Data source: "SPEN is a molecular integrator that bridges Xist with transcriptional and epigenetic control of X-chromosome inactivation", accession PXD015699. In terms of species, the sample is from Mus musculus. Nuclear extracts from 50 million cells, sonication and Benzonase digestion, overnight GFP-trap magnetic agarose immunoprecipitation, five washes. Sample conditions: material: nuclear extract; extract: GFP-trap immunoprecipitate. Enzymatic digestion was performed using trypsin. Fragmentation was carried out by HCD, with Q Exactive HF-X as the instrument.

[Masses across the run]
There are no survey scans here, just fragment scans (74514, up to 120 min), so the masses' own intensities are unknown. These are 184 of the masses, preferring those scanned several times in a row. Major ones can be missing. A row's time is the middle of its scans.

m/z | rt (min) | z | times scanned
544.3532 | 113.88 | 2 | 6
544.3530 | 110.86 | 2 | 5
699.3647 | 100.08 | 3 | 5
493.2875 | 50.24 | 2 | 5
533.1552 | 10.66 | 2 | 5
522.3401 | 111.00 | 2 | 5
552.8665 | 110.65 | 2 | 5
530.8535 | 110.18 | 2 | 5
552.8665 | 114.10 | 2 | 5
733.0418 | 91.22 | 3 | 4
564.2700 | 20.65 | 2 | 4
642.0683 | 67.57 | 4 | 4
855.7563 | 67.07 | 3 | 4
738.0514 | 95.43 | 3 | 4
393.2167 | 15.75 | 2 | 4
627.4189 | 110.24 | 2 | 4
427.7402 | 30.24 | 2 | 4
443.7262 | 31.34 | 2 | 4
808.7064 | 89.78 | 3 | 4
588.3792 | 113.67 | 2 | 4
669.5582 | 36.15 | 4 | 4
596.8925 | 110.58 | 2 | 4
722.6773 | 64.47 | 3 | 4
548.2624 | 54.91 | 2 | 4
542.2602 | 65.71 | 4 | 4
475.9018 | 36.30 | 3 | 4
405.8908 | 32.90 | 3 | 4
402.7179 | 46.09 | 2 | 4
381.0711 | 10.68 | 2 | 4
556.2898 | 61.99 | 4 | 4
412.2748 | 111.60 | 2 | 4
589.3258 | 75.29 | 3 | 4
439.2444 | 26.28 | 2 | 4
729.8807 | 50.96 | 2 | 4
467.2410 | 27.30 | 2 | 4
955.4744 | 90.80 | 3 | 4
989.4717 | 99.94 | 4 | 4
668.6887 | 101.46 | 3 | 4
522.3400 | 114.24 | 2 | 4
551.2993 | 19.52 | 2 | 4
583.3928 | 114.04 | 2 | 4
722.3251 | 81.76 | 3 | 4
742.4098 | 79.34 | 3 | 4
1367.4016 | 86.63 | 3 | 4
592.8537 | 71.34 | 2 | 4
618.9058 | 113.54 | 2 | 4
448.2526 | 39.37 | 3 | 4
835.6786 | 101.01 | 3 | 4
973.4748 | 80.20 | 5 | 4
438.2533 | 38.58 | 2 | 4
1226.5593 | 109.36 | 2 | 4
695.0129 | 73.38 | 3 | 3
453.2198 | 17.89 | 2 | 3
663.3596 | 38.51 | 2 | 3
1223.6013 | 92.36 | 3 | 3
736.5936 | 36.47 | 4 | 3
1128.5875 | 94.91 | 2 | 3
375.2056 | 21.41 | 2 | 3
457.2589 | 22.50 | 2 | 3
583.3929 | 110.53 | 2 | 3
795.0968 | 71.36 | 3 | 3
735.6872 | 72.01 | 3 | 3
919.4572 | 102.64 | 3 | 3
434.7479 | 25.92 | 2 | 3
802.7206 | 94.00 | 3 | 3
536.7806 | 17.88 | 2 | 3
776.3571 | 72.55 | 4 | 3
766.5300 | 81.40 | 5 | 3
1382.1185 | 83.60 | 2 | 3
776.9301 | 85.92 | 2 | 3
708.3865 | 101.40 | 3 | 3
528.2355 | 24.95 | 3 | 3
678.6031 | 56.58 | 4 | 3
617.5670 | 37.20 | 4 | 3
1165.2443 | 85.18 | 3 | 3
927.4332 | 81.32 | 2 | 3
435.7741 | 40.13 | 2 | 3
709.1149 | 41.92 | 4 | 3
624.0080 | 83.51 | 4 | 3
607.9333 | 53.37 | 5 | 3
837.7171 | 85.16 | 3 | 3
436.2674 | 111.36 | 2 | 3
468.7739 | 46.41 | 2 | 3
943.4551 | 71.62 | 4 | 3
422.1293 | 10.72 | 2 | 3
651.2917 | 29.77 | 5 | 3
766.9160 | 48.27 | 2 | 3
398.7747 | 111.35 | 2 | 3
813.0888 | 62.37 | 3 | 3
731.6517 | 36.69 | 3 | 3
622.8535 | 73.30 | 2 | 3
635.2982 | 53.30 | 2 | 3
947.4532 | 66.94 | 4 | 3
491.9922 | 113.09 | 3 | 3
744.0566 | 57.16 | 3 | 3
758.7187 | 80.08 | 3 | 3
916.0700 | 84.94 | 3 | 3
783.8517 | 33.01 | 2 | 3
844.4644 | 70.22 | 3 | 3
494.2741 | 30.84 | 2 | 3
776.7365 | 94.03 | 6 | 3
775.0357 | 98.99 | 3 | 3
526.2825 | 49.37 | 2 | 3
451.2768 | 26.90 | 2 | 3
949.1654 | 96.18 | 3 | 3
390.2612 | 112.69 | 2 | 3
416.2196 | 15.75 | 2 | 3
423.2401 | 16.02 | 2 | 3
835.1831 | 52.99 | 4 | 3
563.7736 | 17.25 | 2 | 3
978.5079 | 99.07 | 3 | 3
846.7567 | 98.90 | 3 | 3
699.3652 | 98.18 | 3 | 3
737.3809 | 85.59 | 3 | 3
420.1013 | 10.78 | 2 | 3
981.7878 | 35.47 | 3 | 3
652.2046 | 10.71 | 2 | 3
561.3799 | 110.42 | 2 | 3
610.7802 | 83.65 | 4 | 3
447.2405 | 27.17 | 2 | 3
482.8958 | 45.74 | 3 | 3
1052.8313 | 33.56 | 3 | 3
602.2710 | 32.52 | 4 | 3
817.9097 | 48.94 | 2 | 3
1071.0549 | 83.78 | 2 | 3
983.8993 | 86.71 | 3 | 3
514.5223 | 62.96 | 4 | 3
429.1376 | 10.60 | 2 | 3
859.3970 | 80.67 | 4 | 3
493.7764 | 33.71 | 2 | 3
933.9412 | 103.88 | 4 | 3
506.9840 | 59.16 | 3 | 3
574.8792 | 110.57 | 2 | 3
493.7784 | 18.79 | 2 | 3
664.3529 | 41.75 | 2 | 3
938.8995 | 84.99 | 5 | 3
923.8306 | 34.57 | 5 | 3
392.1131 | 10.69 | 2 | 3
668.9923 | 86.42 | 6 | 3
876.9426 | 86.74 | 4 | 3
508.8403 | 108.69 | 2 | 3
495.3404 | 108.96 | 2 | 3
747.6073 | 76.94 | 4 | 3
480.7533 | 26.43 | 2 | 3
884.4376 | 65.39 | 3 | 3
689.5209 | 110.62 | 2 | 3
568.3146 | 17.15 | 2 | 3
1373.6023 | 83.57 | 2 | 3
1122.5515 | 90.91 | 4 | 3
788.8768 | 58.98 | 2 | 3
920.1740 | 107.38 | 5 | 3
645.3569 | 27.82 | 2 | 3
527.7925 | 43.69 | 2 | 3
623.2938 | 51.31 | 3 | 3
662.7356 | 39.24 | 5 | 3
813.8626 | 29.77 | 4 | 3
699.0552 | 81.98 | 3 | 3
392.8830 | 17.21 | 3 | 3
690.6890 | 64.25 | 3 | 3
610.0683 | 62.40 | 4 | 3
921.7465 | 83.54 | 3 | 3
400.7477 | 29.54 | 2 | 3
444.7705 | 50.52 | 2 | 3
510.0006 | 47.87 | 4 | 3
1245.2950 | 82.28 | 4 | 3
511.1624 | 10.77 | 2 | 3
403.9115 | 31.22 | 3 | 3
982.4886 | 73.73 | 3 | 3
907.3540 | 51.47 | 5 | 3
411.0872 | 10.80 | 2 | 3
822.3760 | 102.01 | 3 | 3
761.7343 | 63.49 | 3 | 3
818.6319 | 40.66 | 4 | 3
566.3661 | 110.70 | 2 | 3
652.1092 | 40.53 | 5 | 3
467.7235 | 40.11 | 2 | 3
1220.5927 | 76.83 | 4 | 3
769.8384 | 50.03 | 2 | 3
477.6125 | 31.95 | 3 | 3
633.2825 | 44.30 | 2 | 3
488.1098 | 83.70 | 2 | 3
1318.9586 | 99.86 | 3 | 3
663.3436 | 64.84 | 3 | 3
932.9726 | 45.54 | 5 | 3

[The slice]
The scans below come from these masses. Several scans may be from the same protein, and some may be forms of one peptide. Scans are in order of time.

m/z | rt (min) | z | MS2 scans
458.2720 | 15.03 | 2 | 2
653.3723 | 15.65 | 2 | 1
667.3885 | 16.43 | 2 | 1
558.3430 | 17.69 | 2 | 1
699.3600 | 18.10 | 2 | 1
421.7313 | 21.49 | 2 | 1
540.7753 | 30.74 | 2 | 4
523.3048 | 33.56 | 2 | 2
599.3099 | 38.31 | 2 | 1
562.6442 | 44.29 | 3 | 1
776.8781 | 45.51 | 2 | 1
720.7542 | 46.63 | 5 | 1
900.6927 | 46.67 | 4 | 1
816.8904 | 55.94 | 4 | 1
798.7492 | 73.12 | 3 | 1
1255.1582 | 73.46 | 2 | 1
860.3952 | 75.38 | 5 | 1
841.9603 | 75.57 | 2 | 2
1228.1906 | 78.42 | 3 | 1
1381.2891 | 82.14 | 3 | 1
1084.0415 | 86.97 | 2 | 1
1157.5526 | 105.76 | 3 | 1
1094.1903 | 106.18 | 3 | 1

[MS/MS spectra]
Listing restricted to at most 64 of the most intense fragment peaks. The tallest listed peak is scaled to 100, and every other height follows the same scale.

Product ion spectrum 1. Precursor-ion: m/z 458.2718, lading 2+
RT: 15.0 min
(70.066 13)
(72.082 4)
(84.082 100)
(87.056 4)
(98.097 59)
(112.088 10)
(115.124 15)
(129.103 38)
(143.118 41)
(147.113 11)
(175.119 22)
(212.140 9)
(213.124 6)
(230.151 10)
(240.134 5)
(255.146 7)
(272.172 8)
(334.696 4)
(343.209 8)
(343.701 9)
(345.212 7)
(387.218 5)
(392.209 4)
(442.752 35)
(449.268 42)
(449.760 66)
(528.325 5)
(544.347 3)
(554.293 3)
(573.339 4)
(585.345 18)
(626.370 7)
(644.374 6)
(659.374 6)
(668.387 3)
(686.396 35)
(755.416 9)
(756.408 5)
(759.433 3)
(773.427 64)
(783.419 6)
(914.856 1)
Candidate sequences:
#1 K(me)STGGKAPR, probability 90%
Identified fragments: 70.07 = imm P; 84.08 = imm K-NH3; 112.09 = imm R-NH3; 115.12 = a1; 175.12 = y1; 212.14 = b2-H2O; 213.12 = b2-NH3; 230.15 = b2; 255.15 = y2-NH3; 272.17 = y2; 334.70 = y7-H2O++; 343.21 = y3; 343.70 = y7++; 387.22 = y8++; 449.27 = precursor-H2O++; 449.76 = precursor-NH3++; 528.33 = y5; 573.34 = b6; 585.35 = y6; 644.37 = b7; 668.39 = y7-H2O; 686.40 = y7; 755.42 = y8-H2O; 756.41 = y8-NH3; 773.43 = y8

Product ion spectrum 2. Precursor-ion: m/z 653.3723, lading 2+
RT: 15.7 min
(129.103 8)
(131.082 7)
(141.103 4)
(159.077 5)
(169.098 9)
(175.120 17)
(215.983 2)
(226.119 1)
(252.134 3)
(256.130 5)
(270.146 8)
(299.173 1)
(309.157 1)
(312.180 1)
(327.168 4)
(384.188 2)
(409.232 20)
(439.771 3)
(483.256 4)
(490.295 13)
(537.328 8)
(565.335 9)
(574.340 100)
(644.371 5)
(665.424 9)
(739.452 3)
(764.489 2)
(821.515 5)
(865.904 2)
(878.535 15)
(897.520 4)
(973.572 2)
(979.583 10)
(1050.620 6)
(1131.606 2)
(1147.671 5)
Candidate sequences:
#1 SAPATGGVKKPHR, probability 99%
Identified fragments: 131.08 = a2; 141.10 = internal AP-CO; 159.08 = b2; 169.10 = internal AP; 175.12 = y1; 252.13 = internal PAT-H2O; 256.13 = b3; 270.15 = internal PAT; 299.17 = a4; 309.16 = b4-H2O; 312.18 = y2; 327.17 = b4; 384.19 = internal PATGG; 409.23 = y3; 439.77 = y8++; 483.26 = internal PATGGV; 490.30 = y9++; 537.33 = y4; 565.34 = y11-H2O++; 574.34 = y11++; 644.37 = precursor-H2O++; 665.42 = y5; 764.49 = y6; 821.52 = y7; 878.54 = y8; 897.52 = b10; 979.58 = y9; 1050.62 = y10; 1147.67 = y11

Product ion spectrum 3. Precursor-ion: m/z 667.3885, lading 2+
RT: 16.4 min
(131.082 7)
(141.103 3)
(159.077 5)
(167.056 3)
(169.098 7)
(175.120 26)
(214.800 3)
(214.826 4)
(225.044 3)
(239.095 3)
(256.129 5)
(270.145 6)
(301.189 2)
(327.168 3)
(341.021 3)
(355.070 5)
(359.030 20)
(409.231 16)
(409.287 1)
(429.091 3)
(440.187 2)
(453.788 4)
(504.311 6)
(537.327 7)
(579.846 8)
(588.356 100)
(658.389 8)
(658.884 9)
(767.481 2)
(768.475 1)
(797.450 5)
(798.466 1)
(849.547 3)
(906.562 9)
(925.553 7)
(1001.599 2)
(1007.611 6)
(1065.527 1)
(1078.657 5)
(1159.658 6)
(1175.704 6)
Relative to scan 2, this peptide measures about 28.03 Da heavier. The peaks in common include scan 2's b2, b3, b4, y1, y3 and y4. Shifted by that mass, divided by the ion's charge: that scan's b10 to 925.55, y7 to 849.55, y8 to 906.56, y8++ to 453.79, y9 to 1007.61.
Candidate sequences:
#1 SAPATGGVK(me2)KPHR, probability 85%
#2 something unlisted, probability 15%
Identified fragments: 131.08 = a2; 141.10 = internal AP-CO; 159.08 = b2; 169.10 = internal AP; 175.12 = y1; 256.13 = b3; 270.15 = internal PAT; 327.17 = b4; 409.23 = y3; 453.79 = y8++; 504.31 = y9++; 537.33 = y4; 579.85 = y11-NH3++; 588.36 = y11++; 658.39 = precursor-H2O++; 658.88 = precursor-NH3++; 797.45 = b9; 849.55 = y7; 906.56 = y8; 925.55 = b10; 1007.61 = y9; 1078.66 = y10; 1159.66 = b12; 1175.70 = y11

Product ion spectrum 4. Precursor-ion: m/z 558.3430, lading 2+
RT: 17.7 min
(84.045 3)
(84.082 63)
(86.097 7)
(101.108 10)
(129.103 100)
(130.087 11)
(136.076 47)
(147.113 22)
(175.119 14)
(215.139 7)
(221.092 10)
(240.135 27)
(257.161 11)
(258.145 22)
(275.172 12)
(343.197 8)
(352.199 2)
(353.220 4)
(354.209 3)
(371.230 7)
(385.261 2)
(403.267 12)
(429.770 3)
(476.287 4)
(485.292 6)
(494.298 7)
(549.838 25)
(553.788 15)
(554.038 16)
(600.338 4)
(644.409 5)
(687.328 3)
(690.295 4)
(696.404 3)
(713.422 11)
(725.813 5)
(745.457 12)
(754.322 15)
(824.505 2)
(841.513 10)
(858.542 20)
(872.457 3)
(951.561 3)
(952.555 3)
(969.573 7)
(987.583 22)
Candidate sequences:
#1 KELTQIKQK, probability 99%
Identified fragments: 84.05 = imm E-H2O; 84.08 = imm K-NH3; 86.10 = imm L/I; 101.11 = a1; 129.10 = y1-H2O; 130.09 = y1-NH3; 147.11 = y1; 215.14 = internal LT; 240.14 = b2-H2O; 257.16 = y2-H2O; 258.15 = b2; 275.17 = y2; 343.20 = internal LTQ; 353.22 = b3-H2O; 371.23 = b3; 403.27 = y3; 476.29 = b8-H2O++; 485.29 = b8++; 494.30 = y8++; 600.34 = b5; 644.41 = y5; 713.42 = b6; 745.46 = y6; 841.51 = b7; 858.54 = y7; 951.56 = b8-H2O; 952.56 = b8-NH3; 969.57 = b8; 987.58 = y8

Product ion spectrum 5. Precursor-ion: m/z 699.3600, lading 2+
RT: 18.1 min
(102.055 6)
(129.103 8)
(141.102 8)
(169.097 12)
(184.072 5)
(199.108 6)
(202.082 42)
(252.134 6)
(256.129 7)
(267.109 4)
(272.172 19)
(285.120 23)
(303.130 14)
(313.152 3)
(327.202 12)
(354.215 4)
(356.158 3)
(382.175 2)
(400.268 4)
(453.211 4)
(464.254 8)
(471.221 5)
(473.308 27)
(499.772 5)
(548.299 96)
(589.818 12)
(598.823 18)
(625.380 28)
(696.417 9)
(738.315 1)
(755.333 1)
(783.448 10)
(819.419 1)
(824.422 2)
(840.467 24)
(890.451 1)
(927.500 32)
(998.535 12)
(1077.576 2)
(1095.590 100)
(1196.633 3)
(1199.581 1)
Candidate sequences:
#1 NSTPASGSAPQKPR, probability 99%
Identified fragments: 141.10 = internal PA-CO; 169.10 = internal PA; 184.07 = b2-H2O; 199.11 = internal TP; 202.08 = b2; 256.13 = internal PAS; 272.17 = y2; 285.12 = b3-H2O; 303.13 = b3; 313.15 = internal PASG; 354.22 = internal PQK; 382.18 = b4-H2O; 400.27 = y3; 453.21 = b5-H2O; 464.25 = y9++; 471.22 = b5; 499.77 = y10++; 548.30 = y11++; 589.82 = y12-H2O++; 598.82 = y12++; 625.38 = y5; 696.42 = y6; 755.33 = b9-H2O; 783.45 = y7; 840.47 = y8; 927.50 = y9; 998.54 = y10; 1077.58 = y11-H2O; 1095.59 = y11; 1196.63 = y12

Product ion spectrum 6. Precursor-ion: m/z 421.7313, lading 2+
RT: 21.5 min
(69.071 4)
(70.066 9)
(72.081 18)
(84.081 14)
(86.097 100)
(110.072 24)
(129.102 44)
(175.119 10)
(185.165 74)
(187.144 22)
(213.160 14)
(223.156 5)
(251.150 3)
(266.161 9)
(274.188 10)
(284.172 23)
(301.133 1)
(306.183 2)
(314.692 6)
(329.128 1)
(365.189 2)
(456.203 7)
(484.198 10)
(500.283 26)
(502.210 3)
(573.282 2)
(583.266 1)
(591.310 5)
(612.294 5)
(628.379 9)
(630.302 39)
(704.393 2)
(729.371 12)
Candidate sequences:
#1 IVGCSVHK, probability 98%
Identified fragments: 72.08 = imm V; 84.08 = imm K-NH3; 86.10 = imm L/I; 110.07 = imm H; 129.10 = y1-H2O; 185.17 = a2; 213.16 = b2; 266.16 = y2-H2O; 284.17 = y2; 365.19 = y7++; 573.28 = y5; 612.29 = y6-H2O; 630.30 = y6; 729.37 = y7

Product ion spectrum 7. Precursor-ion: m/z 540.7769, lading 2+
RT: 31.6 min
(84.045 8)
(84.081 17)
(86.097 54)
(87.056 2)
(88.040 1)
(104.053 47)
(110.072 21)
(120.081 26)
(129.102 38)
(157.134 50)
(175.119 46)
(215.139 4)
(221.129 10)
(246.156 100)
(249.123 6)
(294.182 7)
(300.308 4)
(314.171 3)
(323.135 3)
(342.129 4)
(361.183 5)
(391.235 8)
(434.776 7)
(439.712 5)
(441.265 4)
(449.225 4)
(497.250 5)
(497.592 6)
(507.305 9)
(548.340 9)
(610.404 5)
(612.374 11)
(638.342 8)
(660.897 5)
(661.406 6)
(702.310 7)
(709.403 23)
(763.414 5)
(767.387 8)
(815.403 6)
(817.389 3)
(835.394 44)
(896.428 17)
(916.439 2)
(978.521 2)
Candidate sequences: unassigned

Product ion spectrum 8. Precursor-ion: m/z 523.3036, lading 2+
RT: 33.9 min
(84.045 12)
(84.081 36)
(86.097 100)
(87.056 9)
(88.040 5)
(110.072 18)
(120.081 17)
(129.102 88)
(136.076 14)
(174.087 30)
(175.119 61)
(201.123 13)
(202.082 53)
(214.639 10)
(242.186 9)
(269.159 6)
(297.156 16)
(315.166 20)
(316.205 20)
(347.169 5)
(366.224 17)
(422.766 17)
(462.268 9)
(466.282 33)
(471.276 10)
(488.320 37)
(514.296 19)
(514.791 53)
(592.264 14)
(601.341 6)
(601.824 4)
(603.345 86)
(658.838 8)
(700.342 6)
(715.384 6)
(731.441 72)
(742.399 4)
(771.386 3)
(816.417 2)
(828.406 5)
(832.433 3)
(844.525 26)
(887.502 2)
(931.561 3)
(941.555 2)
Candidate sequences:
#1 NSLKDSLLR, probability 99%
Identified fragments: 84.08 = imm K-NH3; 86.10 = imm L/I; 87.06 = a1; 88.04 = imm D; 174.09 = a2; 175.12 = y1; 201.12 = internal SL; 202.08 = b2; 242.19 = internal LK; 297.16 = b3-H2O; 315.17 = b3; 366.22 = y6++; 422.77 = y7++; 466.28 = y8++; 488.32 = y4; 514.30 = precursor-H2O++; 514.79 = precursor-NH3++; 603.35 = y5; 731.44 = y6; 844.53 = y7; 931.56 = y8

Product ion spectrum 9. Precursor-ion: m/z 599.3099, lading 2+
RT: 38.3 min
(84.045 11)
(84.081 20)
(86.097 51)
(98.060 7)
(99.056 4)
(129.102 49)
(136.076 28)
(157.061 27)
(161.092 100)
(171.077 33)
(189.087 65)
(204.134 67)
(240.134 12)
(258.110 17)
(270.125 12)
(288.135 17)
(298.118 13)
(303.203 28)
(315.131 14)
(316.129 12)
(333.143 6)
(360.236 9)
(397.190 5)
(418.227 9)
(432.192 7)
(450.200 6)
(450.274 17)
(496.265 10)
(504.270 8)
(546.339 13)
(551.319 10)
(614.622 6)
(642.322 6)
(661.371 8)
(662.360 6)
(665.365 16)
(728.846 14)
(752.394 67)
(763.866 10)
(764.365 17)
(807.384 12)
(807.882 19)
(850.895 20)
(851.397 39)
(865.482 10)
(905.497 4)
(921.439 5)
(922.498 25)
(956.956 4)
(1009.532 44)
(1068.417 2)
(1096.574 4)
Candidate sequences:
#1 TSSGLSNTFVGK, probability 99%
Identified fragments: 84.08 = imm K-NH3; 86.10 = imm L/I; 129.10 = y1-H2O; 161.09 = a2; 171.08 = b2-H2O; 189.09 = b2; 204.13 = y2; 258.11 = b3-H2O; 303.20 = y3; 315.13 = b4-H2O; 333.14 = b4; 450.20 = internal SNTF; 450.27 = y4; 496.27 = y10-H2O++; 551.32 = y5; 665.37 = y6; 752.39 = y7; 865.48 = y8; 922.50 = y9; 1009.53 = y10; 1096.57 = y11

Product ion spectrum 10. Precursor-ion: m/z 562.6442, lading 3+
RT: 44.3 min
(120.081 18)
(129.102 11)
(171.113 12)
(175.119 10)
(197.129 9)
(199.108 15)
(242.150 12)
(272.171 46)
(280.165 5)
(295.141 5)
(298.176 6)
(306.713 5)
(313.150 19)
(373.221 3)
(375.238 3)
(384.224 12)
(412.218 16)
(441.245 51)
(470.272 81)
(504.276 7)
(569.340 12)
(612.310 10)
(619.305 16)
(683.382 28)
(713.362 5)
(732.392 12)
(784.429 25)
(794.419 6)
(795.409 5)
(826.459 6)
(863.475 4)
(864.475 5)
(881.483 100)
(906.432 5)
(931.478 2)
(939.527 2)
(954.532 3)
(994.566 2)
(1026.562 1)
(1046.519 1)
Candidate sequences:
#1 RKEILDAQLDELSR, probability 90%
Identified fragments: 175.12 = y1; 375.24 = y3; 504.28 = y4; 619.31 = y5; 732.39 = y6; 931.48 = y8; 954.53 = b8; 1046.52 = y9
Likely interfering peptide: GALPTNVPTPR, charge 2, m/z 561.82; its peaks: 242.15 = b3; 272.17 = y2; 373.22 = y3; 470.27 = y4; 569.34 = y5; 683.38 = y6; 784.43 = y7; 881.48 = y8; 994.57 = y9

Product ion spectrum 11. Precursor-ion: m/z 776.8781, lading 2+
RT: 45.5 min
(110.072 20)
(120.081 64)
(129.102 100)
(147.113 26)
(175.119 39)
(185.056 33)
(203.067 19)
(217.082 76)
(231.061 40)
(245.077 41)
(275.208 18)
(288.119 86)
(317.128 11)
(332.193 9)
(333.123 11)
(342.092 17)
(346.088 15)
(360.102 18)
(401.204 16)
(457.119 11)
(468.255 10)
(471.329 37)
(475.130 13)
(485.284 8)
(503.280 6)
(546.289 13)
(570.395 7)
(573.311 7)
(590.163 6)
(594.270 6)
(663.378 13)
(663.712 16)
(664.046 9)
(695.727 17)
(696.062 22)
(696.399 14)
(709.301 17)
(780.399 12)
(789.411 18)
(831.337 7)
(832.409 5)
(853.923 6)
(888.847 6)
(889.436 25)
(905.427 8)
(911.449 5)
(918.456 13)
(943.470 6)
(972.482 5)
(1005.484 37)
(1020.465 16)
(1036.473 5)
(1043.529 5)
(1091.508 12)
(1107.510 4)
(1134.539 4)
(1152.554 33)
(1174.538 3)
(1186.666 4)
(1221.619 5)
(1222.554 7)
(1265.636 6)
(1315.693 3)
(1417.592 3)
Candidate sequences:
#1 SEALFSESAQEQVK, probability 99%
Identified fragments: 120.08 = imm F; 129.10 = y1-H2O; 147.11 = y1; 217.08 = b2; 288.12 = b3; 401.20 = b4; 503.28 = y4; 789.41 = y7; 918.46 = y8; 1005.48 = y9; 1134.54 = y10-H2O; 1152.55 = y10; 1265.64 = y11
Likely interfering peptide: M(ox)GQMAMGGAMGINNR, charge 2, m/z 777.84; its peaks: 175.12 = y1; 333.12 = b3; 573.31 = y5; 832.41 = y8; 889.44 = y9; 1020.47 = y10; 1091.51 = y11; 1222.55 = y12

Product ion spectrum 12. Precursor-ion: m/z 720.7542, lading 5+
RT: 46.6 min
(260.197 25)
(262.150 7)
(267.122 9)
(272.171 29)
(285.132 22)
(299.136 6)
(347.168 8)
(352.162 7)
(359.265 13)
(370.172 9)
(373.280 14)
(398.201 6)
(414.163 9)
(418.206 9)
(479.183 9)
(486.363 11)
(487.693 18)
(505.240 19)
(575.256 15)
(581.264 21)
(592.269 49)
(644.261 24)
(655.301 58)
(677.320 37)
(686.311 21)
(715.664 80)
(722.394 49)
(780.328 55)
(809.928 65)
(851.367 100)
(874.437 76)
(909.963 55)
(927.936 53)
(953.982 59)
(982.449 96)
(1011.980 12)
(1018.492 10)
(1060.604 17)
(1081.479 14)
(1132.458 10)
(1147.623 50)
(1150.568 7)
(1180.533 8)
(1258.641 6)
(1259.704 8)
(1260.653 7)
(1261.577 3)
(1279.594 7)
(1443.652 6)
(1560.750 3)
Candidate sequences:
#1 DSDPHHHLAAPHQPNSLPASNTQSEGSDSVILLK, probability 90%
Identified fragments: 260.20 = y2; 373.28 = y3; 486.36 = y4; 581.26 = b16+++; 927.94 = b17++; 1011.98 = b19++; 1081.48 = b10; 1147.62 = y11; 1258.64 = y12-NH3; 1261.58 = b24-H2O++; 1443.65 = b13

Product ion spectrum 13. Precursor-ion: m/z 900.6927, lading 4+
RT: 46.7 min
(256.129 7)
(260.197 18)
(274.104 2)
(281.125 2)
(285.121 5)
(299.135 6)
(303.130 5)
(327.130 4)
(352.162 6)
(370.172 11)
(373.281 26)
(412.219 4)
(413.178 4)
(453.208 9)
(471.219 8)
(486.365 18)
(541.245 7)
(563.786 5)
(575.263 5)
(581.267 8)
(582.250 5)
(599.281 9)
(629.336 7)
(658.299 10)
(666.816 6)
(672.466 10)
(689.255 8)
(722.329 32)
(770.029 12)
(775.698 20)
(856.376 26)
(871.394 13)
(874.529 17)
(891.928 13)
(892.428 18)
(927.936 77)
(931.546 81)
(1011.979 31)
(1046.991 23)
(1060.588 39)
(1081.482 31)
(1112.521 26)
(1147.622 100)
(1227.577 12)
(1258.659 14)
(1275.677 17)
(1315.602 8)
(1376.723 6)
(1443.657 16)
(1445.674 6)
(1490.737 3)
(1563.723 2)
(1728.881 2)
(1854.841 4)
Same neutral mass as scan 12, in a different charge state and at about the same time. The peaks in common include that scan's b13, b16+++, b17++, b19++, y2, y3, y4 and y11.
Candidate sequences:
#1 DSDPHHHLAAPHQPNSLPASNTQSEGSDSVILLK, probability 99%
Identified fragments: 256.13 = internal PAS; 260.20 = y2; 274.10 = internal SEG; 281.13 = internal PNS-H2O; 285.12 = internal SNT-H2O; 299.14 = internal PNS; 303.13 = internal SNT; 370.17 = internal PASN; 373.28 = y3; 412.22 = internal PNSL; 471.22 = internal PASNT; 486.37 = y4; 541.25 = b10++; 581.27 = b16+++; 599.28 = internal PASNTQ; 629.34 = y12-H2O++; 658.30 = b12++; 672.47 = y6; 722.33 = b13++; 775.70 = b22+++; 871.39 = b16++; 874.53 = y8; 927.94 = b17++; 931.55 = y9; 1011.98 = b19++; 1046.99 = b20-NH3++; 1060.59 = y10; 1081.48 = b10; 1112.52 = b21++; 1147.62 = y11; 1258.66 = y12-NH3; 1275.68 = y12; 1315.60 = b12; 1376.72 = y13; 1443.66 = b13; 1728.88 = y17-NH3

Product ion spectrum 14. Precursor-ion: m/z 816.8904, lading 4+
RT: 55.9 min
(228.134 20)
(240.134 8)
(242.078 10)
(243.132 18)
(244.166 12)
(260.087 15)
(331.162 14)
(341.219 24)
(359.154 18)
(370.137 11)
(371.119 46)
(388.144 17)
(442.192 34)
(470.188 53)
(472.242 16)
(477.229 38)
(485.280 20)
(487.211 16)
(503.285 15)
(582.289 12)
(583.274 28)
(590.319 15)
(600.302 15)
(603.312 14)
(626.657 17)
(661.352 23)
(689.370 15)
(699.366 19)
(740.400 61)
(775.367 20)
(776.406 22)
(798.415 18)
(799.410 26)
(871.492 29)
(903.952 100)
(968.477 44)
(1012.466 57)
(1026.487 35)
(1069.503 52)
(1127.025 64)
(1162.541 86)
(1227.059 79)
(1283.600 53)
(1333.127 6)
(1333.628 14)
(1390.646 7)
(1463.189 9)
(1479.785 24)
Candidate sequences:
#1 IVQGSDVLEADSDEPDDHRVSEPLAISNEK, probability 99%
Identified fragments: 228.13 = internal VQ; 242.08 = internal GSD-H2O; 243.13 = internal LE; 260.09 = internal GSD; 341.22 = b3; 359.15 = internal GSDV; 388.14 = internal QGSD; 477.23 = y4; 485.28 = b5; 582.29 = b6-H2O; 583.27 = b6-NH3; 590.32 = y5; 600.30 = b6; 661.35 = y6; 699.37 = b7; 740.40 = y13++; 775.37 = y21+++; 871.49 = y8; 903.95 = y16++; 968.48 = y17++; 1069.50 = y19++; 1127.03 = y20++; 1162.54 = y21++; 1227.06 = y22++; 1283.60 = y23++; 1333.13 = y24++; 1333.63 = y24++ isotope; 1390.65 = y25++; 1479.79 = y13

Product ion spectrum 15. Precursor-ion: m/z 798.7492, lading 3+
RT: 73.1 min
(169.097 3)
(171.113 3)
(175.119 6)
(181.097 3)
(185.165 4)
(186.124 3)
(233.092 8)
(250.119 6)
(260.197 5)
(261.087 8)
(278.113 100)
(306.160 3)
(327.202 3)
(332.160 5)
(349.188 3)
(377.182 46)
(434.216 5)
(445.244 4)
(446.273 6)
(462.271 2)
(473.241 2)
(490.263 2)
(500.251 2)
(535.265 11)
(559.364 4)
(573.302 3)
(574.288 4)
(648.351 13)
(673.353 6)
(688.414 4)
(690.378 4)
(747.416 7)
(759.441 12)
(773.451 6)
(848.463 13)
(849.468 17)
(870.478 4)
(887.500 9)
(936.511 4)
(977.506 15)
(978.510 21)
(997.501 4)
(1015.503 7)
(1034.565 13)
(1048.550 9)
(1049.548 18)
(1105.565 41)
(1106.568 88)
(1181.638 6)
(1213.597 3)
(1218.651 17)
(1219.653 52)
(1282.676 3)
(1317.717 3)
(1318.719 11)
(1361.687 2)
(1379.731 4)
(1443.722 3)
Candidate sequences:
#1 VKESQTPASSPTFFQAELWIK, probability 90%
Identified fragments: 260.20 = y2; 446.27 = y3; 559.36 = y4; 673.35 = b6; 688.41 = y5; 690.38 = y11++; 759.44 = y6; 870.48 = y7-NH3; 887.50 = y7; 997.50 = b10-H2O; 1015.50 = b10; 1034.57 = y8; 1181.64 = y9; 1213.60 = b12; 1282.68 = y10; 1379.73 = y11
Likely interfering peptide: YNVLGAETVLTQMR, charge 2, m/z 797.92; its peaks: 175.12 = y1; 278.11 = b2; 306.16 = y2; 377.18 = b3; 434.22 = y3; 490.26 = b4; 535.27 = y4; 648.35 = y5; 747.42 = y6; 848.46 = y7; 977.51 = y8; 1048.55 = y9; 1105.57 = y10; 1218.65 = y11; 1317.72 = y12

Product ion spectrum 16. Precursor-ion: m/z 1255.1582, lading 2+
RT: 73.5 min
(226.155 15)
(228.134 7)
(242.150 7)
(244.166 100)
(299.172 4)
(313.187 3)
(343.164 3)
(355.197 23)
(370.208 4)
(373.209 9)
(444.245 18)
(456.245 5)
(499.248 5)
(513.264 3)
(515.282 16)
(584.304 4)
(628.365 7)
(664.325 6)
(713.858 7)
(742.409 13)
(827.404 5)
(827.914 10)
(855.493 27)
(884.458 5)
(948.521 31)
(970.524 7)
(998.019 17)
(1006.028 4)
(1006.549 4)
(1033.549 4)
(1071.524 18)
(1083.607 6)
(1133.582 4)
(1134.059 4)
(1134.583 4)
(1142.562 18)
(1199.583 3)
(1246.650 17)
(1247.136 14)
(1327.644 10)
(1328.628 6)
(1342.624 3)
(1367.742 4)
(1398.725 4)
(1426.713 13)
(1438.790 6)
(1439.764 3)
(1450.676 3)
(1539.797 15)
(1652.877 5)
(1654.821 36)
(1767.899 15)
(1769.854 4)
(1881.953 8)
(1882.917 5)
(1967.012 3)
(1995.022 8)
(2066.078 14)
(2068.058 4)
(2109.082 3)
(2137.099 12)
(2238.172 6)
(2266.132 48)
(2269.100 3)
Candidate sequences:
#1 AAVAGEDGRMIAGQVLDINLAAEPK, probability 99%
Identified fragments: 226.16 = y2-H2O; 228.13 = internal QV; 242.15 = b3; 244.17 = y2; 299.17 = internal NLA; 313.19 = b4; 355.20 = y3-H2O; 370.21 = b5; 373.21 = y3; 444.25 = y4; 456.25 = internal QVLD; 499.25 = b6; 515.28 = y5; 628.37 = y6; 664.33 = b14++; 713.86 = b15++; 742.41 = y7; 827.40 = b9; 827.91 = b17++; 855.49 = y8; 884.46 = b18++; 948.52 = y18++; 970.52 = y9; 998.02 = b20++; 1006.03 = y19++; 1033.55 = b21++; 1071.52 = b11; 1083.61 = y10; 1133.58 = b23++; 1134.58 = y22++; 1142.56 = b12; 1199.58 = b13; 1246.65 = precursor-NH3++; 1327.64 = b14; 1367.74 = y13; 1426.71 = b15; 1438.79 = y14; 1539.80 = b16; 1654.82 = b17; 1767.90 = b18; 1881.95 = b19; 1995.02 = b20; 2066.08 = b21; 2137.10 = b22; 2266.13 = b23

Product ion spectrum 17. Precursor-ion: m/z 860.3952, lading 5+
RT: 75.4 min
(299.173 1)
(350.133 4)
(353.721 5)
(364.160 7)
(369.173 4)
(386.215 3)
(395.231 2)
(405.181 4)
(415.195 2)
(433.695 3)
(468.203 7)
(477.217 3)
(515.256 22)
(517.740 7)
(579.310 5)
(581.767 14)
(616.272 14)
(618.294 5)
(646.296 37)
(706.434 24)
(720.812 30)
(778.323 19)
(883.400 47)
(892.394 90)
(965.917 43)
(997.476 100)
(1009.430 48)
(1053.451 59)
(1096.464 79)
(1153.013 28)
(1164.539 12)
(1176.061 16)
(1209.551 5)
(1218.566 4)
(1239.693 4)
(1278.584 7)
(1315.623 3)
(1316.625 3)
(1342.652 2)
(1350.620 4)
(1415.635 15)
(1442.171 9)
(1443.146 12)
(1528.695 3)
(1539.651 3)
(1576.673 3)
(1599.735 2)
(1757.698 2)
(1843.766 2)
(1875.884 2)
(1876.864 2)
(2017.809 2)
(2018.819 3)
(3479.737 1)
Candidate sequences:
#1 RSAAEMYGSVPEHPSPSPLLSSSFDLDYDFQRDYYDR, probability 99%
Identified fragments: 350.13 = internal SFD; 364.16 = internal PEH; 386.22 = b4; 395.23 = internal PSPL; 405.18 = b7++; 433.70 = b8++; 468.20 = b9-H2O++; 477.22 = b9++; 515.26 = b5; 517.74 = b10-H2O++; 579.31 = internal PSPSPL; 581.77 = y8++; 616.27 = y4; 646.30 = b6; 720.81 = y10++; 778.32 = y11++; 883.40 = b17-H2O++; 892.39 = b17++; 965.92 = y14++; 997.48 = b19++; 1009.43 = y15++; 1096.46 = y17++; 1153.01 = y18++; 1176.06 = b23-NH3++; 1209.55 = y19++; 1278.58 = b12; 1315.62 = b25++; 1415.64 = b13; 1442.17 = y24++; 1599.74 = b15

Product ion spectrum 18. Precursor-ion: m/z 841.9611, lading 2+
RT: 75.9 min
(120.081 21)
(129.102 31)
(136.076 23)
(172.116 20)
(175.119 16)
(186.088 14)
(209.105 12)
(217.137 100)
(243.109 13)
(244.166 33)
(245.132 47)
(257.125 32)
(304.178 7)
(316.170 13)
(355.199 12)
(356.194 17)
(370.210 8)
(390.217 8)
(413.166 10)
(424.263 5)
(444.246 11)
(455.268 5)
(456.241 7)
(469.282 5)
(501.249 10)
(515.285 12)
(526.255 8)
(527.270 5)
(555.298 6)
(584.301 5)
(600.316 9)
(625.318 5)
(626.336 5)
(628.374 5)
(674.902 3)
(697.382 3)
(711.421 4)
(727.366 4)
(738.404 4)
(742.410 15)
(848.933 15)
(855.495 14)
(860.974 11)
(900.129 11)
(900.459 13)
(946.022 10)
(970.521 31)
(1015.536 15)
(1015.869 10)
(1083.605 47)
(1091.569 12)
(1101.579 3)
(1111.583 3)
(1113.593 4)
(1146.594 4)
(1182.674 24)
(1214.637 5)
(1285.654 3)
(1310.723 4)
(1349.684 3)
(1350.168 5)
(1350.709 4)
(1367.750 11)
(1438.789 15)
Compared with scan 16, this peptide measures about 826.39 Da lighter. Shared peaks include scan 16's y4, y5, y7, y8, y9, y10, y13 and y14. Moved by the same mass: scan 16's b11 to 245.13 (b2 here), b12 to 316.17 (b3 here), b14 to 501.25 (b5 here), b15 to 600.32 (b6 here), b22 to 1310.72 (b13 here).
Candidate sequences:
#1 MIAGQVLDINLAAEPK, probability 99%
Identified fragments: 129.10 = y1-H2O; 186.09 = internal GQ; 217.14 = a2; 244.17 = y2; 245.13 = b2; 257.13 = internal AGQ; 316.17 = b3; 355.20 = y3-H2O; 356.19 = internal AGQV; 370.21 = internal IAGQ; 444.25 = y4; 501.25 = b5; 515.29 = y5; 600.32 = b6; 742.41 = y7; 855.50 = y8; 970.52 = y9; 1083.61 = y10; 1182.67 = y11; 1310.72 = b13; 1367.75 = y13; 1438.79 = y14

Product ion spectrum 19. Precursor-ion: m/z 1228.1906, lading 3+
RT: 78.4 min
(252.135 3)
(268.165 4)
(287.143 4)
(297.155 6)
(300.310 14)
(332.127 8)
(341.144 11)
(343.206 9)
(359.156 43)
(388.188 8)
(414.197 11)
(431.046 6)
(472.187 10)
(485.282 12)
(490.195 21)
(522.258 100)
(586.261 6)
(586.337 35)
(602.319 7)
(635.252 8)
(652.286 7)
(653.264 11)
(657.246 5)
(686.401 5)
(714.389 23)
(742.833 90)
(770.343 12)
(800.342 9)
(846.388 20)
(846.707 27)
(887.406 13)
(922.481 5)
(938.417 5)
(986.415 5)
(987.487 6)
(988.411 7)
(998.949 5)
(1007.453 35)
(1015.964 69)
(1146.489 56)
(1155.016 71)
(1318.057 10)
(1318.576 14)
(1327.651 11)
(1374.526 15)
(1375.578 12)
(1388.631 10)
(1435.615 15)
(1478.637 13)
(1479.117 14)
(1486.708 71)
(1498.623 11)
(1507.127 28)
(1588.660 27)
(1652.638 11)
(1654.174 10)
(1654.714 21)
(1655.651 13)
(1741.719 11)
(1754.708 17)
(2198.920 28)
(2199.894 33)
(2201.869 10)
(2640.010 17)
Candidate sequences:
#1 SAAEMYGSSFDLDYDFQRDYYDRMYSYPAR, probability 90%
Identified fragments: 297.16 = y5++; 332.13 = internal AEM; 341.14 = b4-H2O; 343.21 = y3; 359.16 = b4; 472.19 = b5-H2O; 490.20 = b5; 522.26 = y8++; 635.25 = b6-H2O; 652.29 = y10-H2O++; 653.26 = b6; 742.83 = y11++; 800.34 = y12++; 887.41 = y7; 1007.45 = y15-NH3++; 1015.96 = y15++; 1146.49 = y17-NH3++; 1155.02 = y17++; 1318.06 = y20-NH3++; 1374.53 = b13; 1478.64 = y23-NH3++; 1507.13 = y24-NH3++; 1588.66 = y25-NH3++; 1652.64 = b15; 1654.17 = y26-NH3++; 1754.71 = b29++; 2198.92 = b19; 2640.01 = b22

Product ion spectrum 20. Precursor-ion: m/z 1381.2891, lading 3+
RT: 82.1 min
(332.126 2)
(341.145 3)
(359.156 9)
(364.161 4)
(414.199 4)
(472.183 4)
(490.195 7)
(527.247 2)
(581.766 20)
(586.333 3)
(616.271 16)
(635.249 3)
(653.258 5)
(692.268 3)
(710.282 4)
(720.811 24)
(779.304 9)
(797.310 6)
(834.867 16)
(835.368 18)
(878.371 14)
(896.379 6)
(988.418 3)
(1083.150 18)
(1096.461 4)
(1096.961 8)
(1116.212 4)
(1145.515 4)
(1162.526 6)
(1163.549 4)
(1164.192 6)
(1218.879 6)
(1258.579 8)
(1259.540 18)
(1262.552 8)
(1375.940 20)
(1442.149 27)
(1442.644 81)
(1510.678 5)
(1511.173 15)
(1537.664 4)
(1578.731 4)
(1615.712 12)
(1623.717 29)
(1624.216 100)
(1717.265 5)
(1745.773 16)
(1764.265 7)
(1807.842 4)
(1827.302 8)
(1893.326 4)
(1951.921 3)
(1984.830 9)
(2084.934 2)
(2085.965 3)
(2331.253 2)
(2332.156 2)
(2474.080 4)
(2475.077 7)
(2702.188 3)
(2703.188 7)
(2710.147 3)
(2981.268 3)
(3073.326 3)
Compared with scan 17, the neutral mass is about 156.09 Da lighter. The peaks in common include scan 17's y4, y8++, y10++, y17++ and y24++. Moved by the same mass: scan 17's b5 to 359.16 (b4 here), b6 to 490.20 (b5 here), b13 to 1259.54 (b12 here).
Candidate sequences:
#1 SAAEMYGSVPEHPSPSPLLSSSFDLDYDFQRDYYDR, probability 90%
Identified fragments: 332.13 = internal AEM; 341.15 = b4-H2O; 359.16 = b4; 364.16 = internal PEH; 472.18 = b5-H2O; 490.20 = b5; 581.77 = y8++; 616.27 = y4; 635.25 = b6-H2O; 653.26 = b6; 692.27 = b7-H2O; 710.28 = b7; 720.81 = y10++; 779.30 = b8-H2O; 797.31 = b8; 834.87 = y12++; 835.37 = y12++ isotope; 878.37 = b9-H2O; 896.38 = b9; 1096.46 = y17++; 1096.96 = y17++ isotope; 1162.53 = y8; 1259.54 = b12; 1442.15 = y24++; 1442.64 = y24++ isotope; 1510.68 = y25++; 1511.17 = y25++ isotope

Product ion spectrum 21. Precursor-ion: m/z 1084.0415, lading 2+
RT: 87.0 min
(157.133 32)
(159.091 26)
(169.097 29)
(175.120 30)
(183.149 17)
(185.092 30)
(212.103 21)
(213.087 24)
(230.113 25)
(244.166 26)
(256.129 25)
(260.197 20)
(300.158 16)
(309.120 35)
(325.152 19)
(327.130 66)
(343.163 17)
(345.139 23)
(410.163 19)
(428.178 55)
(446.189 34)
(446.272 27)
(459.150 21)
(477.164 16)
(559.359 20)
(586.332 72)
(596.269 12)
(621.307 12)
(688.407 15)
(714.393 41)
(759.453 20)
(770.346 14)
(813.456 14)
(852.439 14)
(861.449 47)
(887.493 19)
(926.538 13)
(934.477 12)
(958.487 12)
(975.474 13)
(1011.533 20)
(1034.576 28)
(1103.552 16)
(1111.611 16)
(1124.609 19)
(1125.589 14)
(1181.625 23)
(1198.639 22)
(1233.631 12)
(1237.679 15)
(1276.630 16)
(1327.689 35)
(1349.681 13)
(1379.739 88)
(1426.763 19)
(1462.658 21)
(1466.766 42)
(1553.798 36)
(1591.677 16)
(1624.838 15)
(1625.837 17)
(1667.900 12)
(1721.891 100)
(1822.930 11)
Relative to scan 15, this peptide measures about 227.16 Da lighter. Recurring here: that scan's y3, y4, y5, y6, y7, y8, y9 and y11. Moved by the same mass: that scan's b6 to 446.19 (b4 here).
Candidate sequences:
#1 ESQTPASSPTFFQAELWIK, probability 99%
Identified fragments: 159.09 = imm W; 169.10 = internal PA; 185.09 = internal SP; 212.10 = internal QT-H2O; 230.11 = internal QT; 256.13 = internal PAS; 260.20 = y2; 327.13 = b3-H2O; 343.16 = internal PASS; 345.14 = b3; 428.18 = b4-H2O; 446.19 = b4; 446.27 = y3; 559.36 = y4; 596.27 = b6-H2O; 621.31 = internal PTFFQ; 688.41 = y5; 759.45 = y6; 852.44 = y15-H2O++; 861.45 = y15++; 887.49 = y7; 1034.58 = y8; 1181.63 = y9; 1379.74 = y11; 1462.66 = b14-NH3; 1466.77 = y12; 1553.80 = y13; 1591.68 = b15-NH3; 1624.84 = y14; 1625.84 = y14 isotope; 1721.89 = y15; 1822.93 = y16

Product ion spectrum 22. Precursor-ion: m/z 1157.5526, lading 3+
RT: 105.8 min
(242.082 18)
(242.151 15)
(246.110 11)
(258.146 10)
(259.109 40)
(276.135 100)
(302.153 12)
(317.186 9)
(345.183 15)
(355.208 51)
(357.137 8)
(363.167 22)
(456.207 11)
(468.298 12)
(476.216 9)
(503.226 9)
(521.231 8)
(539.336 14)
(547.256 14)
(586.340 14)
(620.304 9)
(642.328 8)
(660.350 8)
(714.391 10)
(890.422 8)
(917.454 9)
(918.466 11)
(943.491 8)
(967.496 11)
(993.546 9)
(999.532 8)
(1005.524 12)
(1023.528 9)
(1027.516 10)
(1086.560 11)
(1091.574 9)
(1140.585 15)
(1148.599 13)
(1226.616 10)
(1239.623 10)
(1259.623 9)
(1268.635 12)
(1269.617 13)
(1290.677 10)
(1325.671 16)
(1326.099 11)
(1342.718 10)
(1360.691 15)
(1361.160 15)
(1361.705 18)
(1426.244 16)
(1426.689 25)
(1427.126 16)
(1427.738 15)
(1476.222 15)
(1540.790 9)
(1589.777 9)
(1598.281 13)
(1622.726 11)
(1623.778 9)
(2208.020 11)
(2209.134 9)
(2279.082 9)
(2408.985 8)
Candidate sequences: unknown

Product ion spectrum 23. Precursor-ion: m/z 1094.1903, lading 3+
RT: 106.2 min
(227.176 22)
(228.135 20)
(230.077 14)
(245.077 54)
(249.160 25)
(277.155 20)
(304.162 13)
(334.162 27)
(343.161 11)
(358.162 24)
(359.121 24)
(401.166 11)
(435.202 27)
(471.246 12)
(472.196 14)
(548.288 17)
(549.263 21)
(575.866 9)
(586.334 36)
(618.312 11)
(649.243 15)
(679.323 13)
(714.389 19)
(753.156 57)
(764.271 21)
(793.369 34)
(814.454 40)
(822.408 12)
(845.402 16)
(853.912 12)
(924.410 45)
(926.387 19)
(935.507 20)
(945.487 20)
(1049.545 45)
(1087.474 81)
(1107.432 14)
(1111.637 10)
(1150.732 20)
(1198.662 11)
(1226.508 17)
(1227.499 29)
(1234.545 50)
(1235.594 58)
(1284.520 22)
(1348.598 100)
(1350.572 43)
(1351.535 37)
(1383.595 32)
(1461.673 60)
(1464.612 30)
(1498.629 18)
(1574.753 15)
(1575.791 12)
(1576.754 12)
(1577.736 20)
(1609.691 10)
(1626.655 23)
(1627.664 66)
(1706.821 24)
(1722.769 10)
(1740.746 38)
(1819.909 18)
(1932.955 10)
Candidate sequences:
#1 DIQTLNHLNWLNDEIINFYMNMLMER, probability 99%
Identified fragments: 227.18 = internal II; 228.14 = internal LN; 230.08 = internal ND; 245.08 = internal DE; 304.16 = y2; 343.16 = internal LND; 358.16 = internal DEI; 359.12 = internal NDE; 435.20 = y3; 471.25 = internal DEII; 548.29 = y4; 618.31 = b10++; 679.32 = y5; 793.37 = y6; 822.41 = b7; 845.40 = b14-NH3++; 853.91 = b14++; 924.41 = y7; 935.51 = b8; 1049.55 = b9; 1087.47 = y8; 1234.55 = y9; 1348.60 = y10; 1461.67 = y11; 1574.75 = y12; 1706.82 = b14; 1819.91 = b15; 1932.96 = b16

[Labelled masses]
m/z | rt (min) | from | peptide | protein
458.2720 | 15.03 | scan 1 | K(me)STGGKAPR | H3c1 (or a close relative)
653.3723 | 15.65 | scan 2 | SAPATGGVKKPHR | H3c1 (or a close relative)
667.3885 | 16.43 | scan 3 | SAPATGGVK(me2)KPHR | H3c1 (or a close relative)
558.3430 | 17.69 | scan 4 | KELTQIKQK | Hnrnpc
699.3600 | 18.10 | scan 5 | NSTPASGSAPQKPR | Senp1
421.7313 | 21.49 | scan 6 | IVGCSVHK | Hnrnpc (or a close relative)
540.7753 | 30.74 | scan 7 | no label | -
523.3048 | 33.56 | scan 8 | NSLKDSLLR | Senp1
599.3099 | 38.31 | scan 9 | TSSGLSNTFVGK | Senp1
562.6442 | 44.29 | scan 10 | RKEILDAQLDELSR | Setx
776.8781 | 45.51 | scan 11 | SEALFSESAQEQVK | Setx
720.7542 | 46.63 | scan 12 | DSDPHHHLAAPHQPNSLPASNTQSEGSDSVILLK | Senp1
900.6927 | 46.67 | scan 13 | DSDPHHHLAAPHQPNSLPASNTQSEGSDSVILLK | Senp1
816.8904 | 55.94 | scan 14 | IVQGSDVLEADSDEPDDHRVSEPLAISNEK | Setx
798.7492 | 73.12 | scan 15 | VKESQTPASSPTFFQAELWIK | Senp1
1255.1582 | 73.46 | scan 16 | AAVAGEDGRMIAGQVLDINLAAEPK | Hnrnpc
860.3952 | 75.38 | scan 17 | RSAAEMYGSVPEHPSPSPLLSSSFDLDYDFQRDYYDR | Hnrnpc
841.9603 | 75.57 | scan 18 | MIAGQVLDINLAAEPK | Hnrnpc
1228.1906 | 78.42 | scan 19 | SAAEMYGSSFDLDYDFQRDYYDRMYSYPAR | a variant or close relative of Hnrnpc
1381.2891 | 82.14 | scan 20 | SAAEMYGSVPEHPSPSPLLSSSFDLDYDFQRDYYDR | Hnrnpc
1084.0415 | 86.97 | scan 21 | ESQTPASSPTFFQAELWIK | Senp1
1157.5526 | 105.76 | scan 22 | no label | -
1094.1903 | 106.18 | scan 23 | DIQTLNHLNWLNDEIINFYMNMLMER | Senp1

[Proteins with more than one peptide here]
- Scans 1, 2 and 3: 2 peptides of Histone H3.1 (H3c1, P68433). These scans cover residues 10-18 and 29-41 of its 136 residues. Each could also come from a close relative.
- Scans 4, 6, 16, 17, 18, 19 and 20: 7 peptides of Heterogeneous nuclear ribonucleoproteins C1/C2 (Hnrnpc, Q9Z204) or of its close relatives.
- Scans 5, 8, 9, 12, 13, 15, 21 and 23: 7 peptides of Sentrin-specific protease 1 (Senp1, P59110). These scans cover residues 100-113, 125-136, 228-236, 285-339 and 452-477 of its 640 residues.
- Scans 10, 11 and 14: 3 peptides of Probable helicase senataxin (Setx, A2AKX3). These scans cover residues 692-705, 1365-1394 and 2059-2072 of its 2646 residues.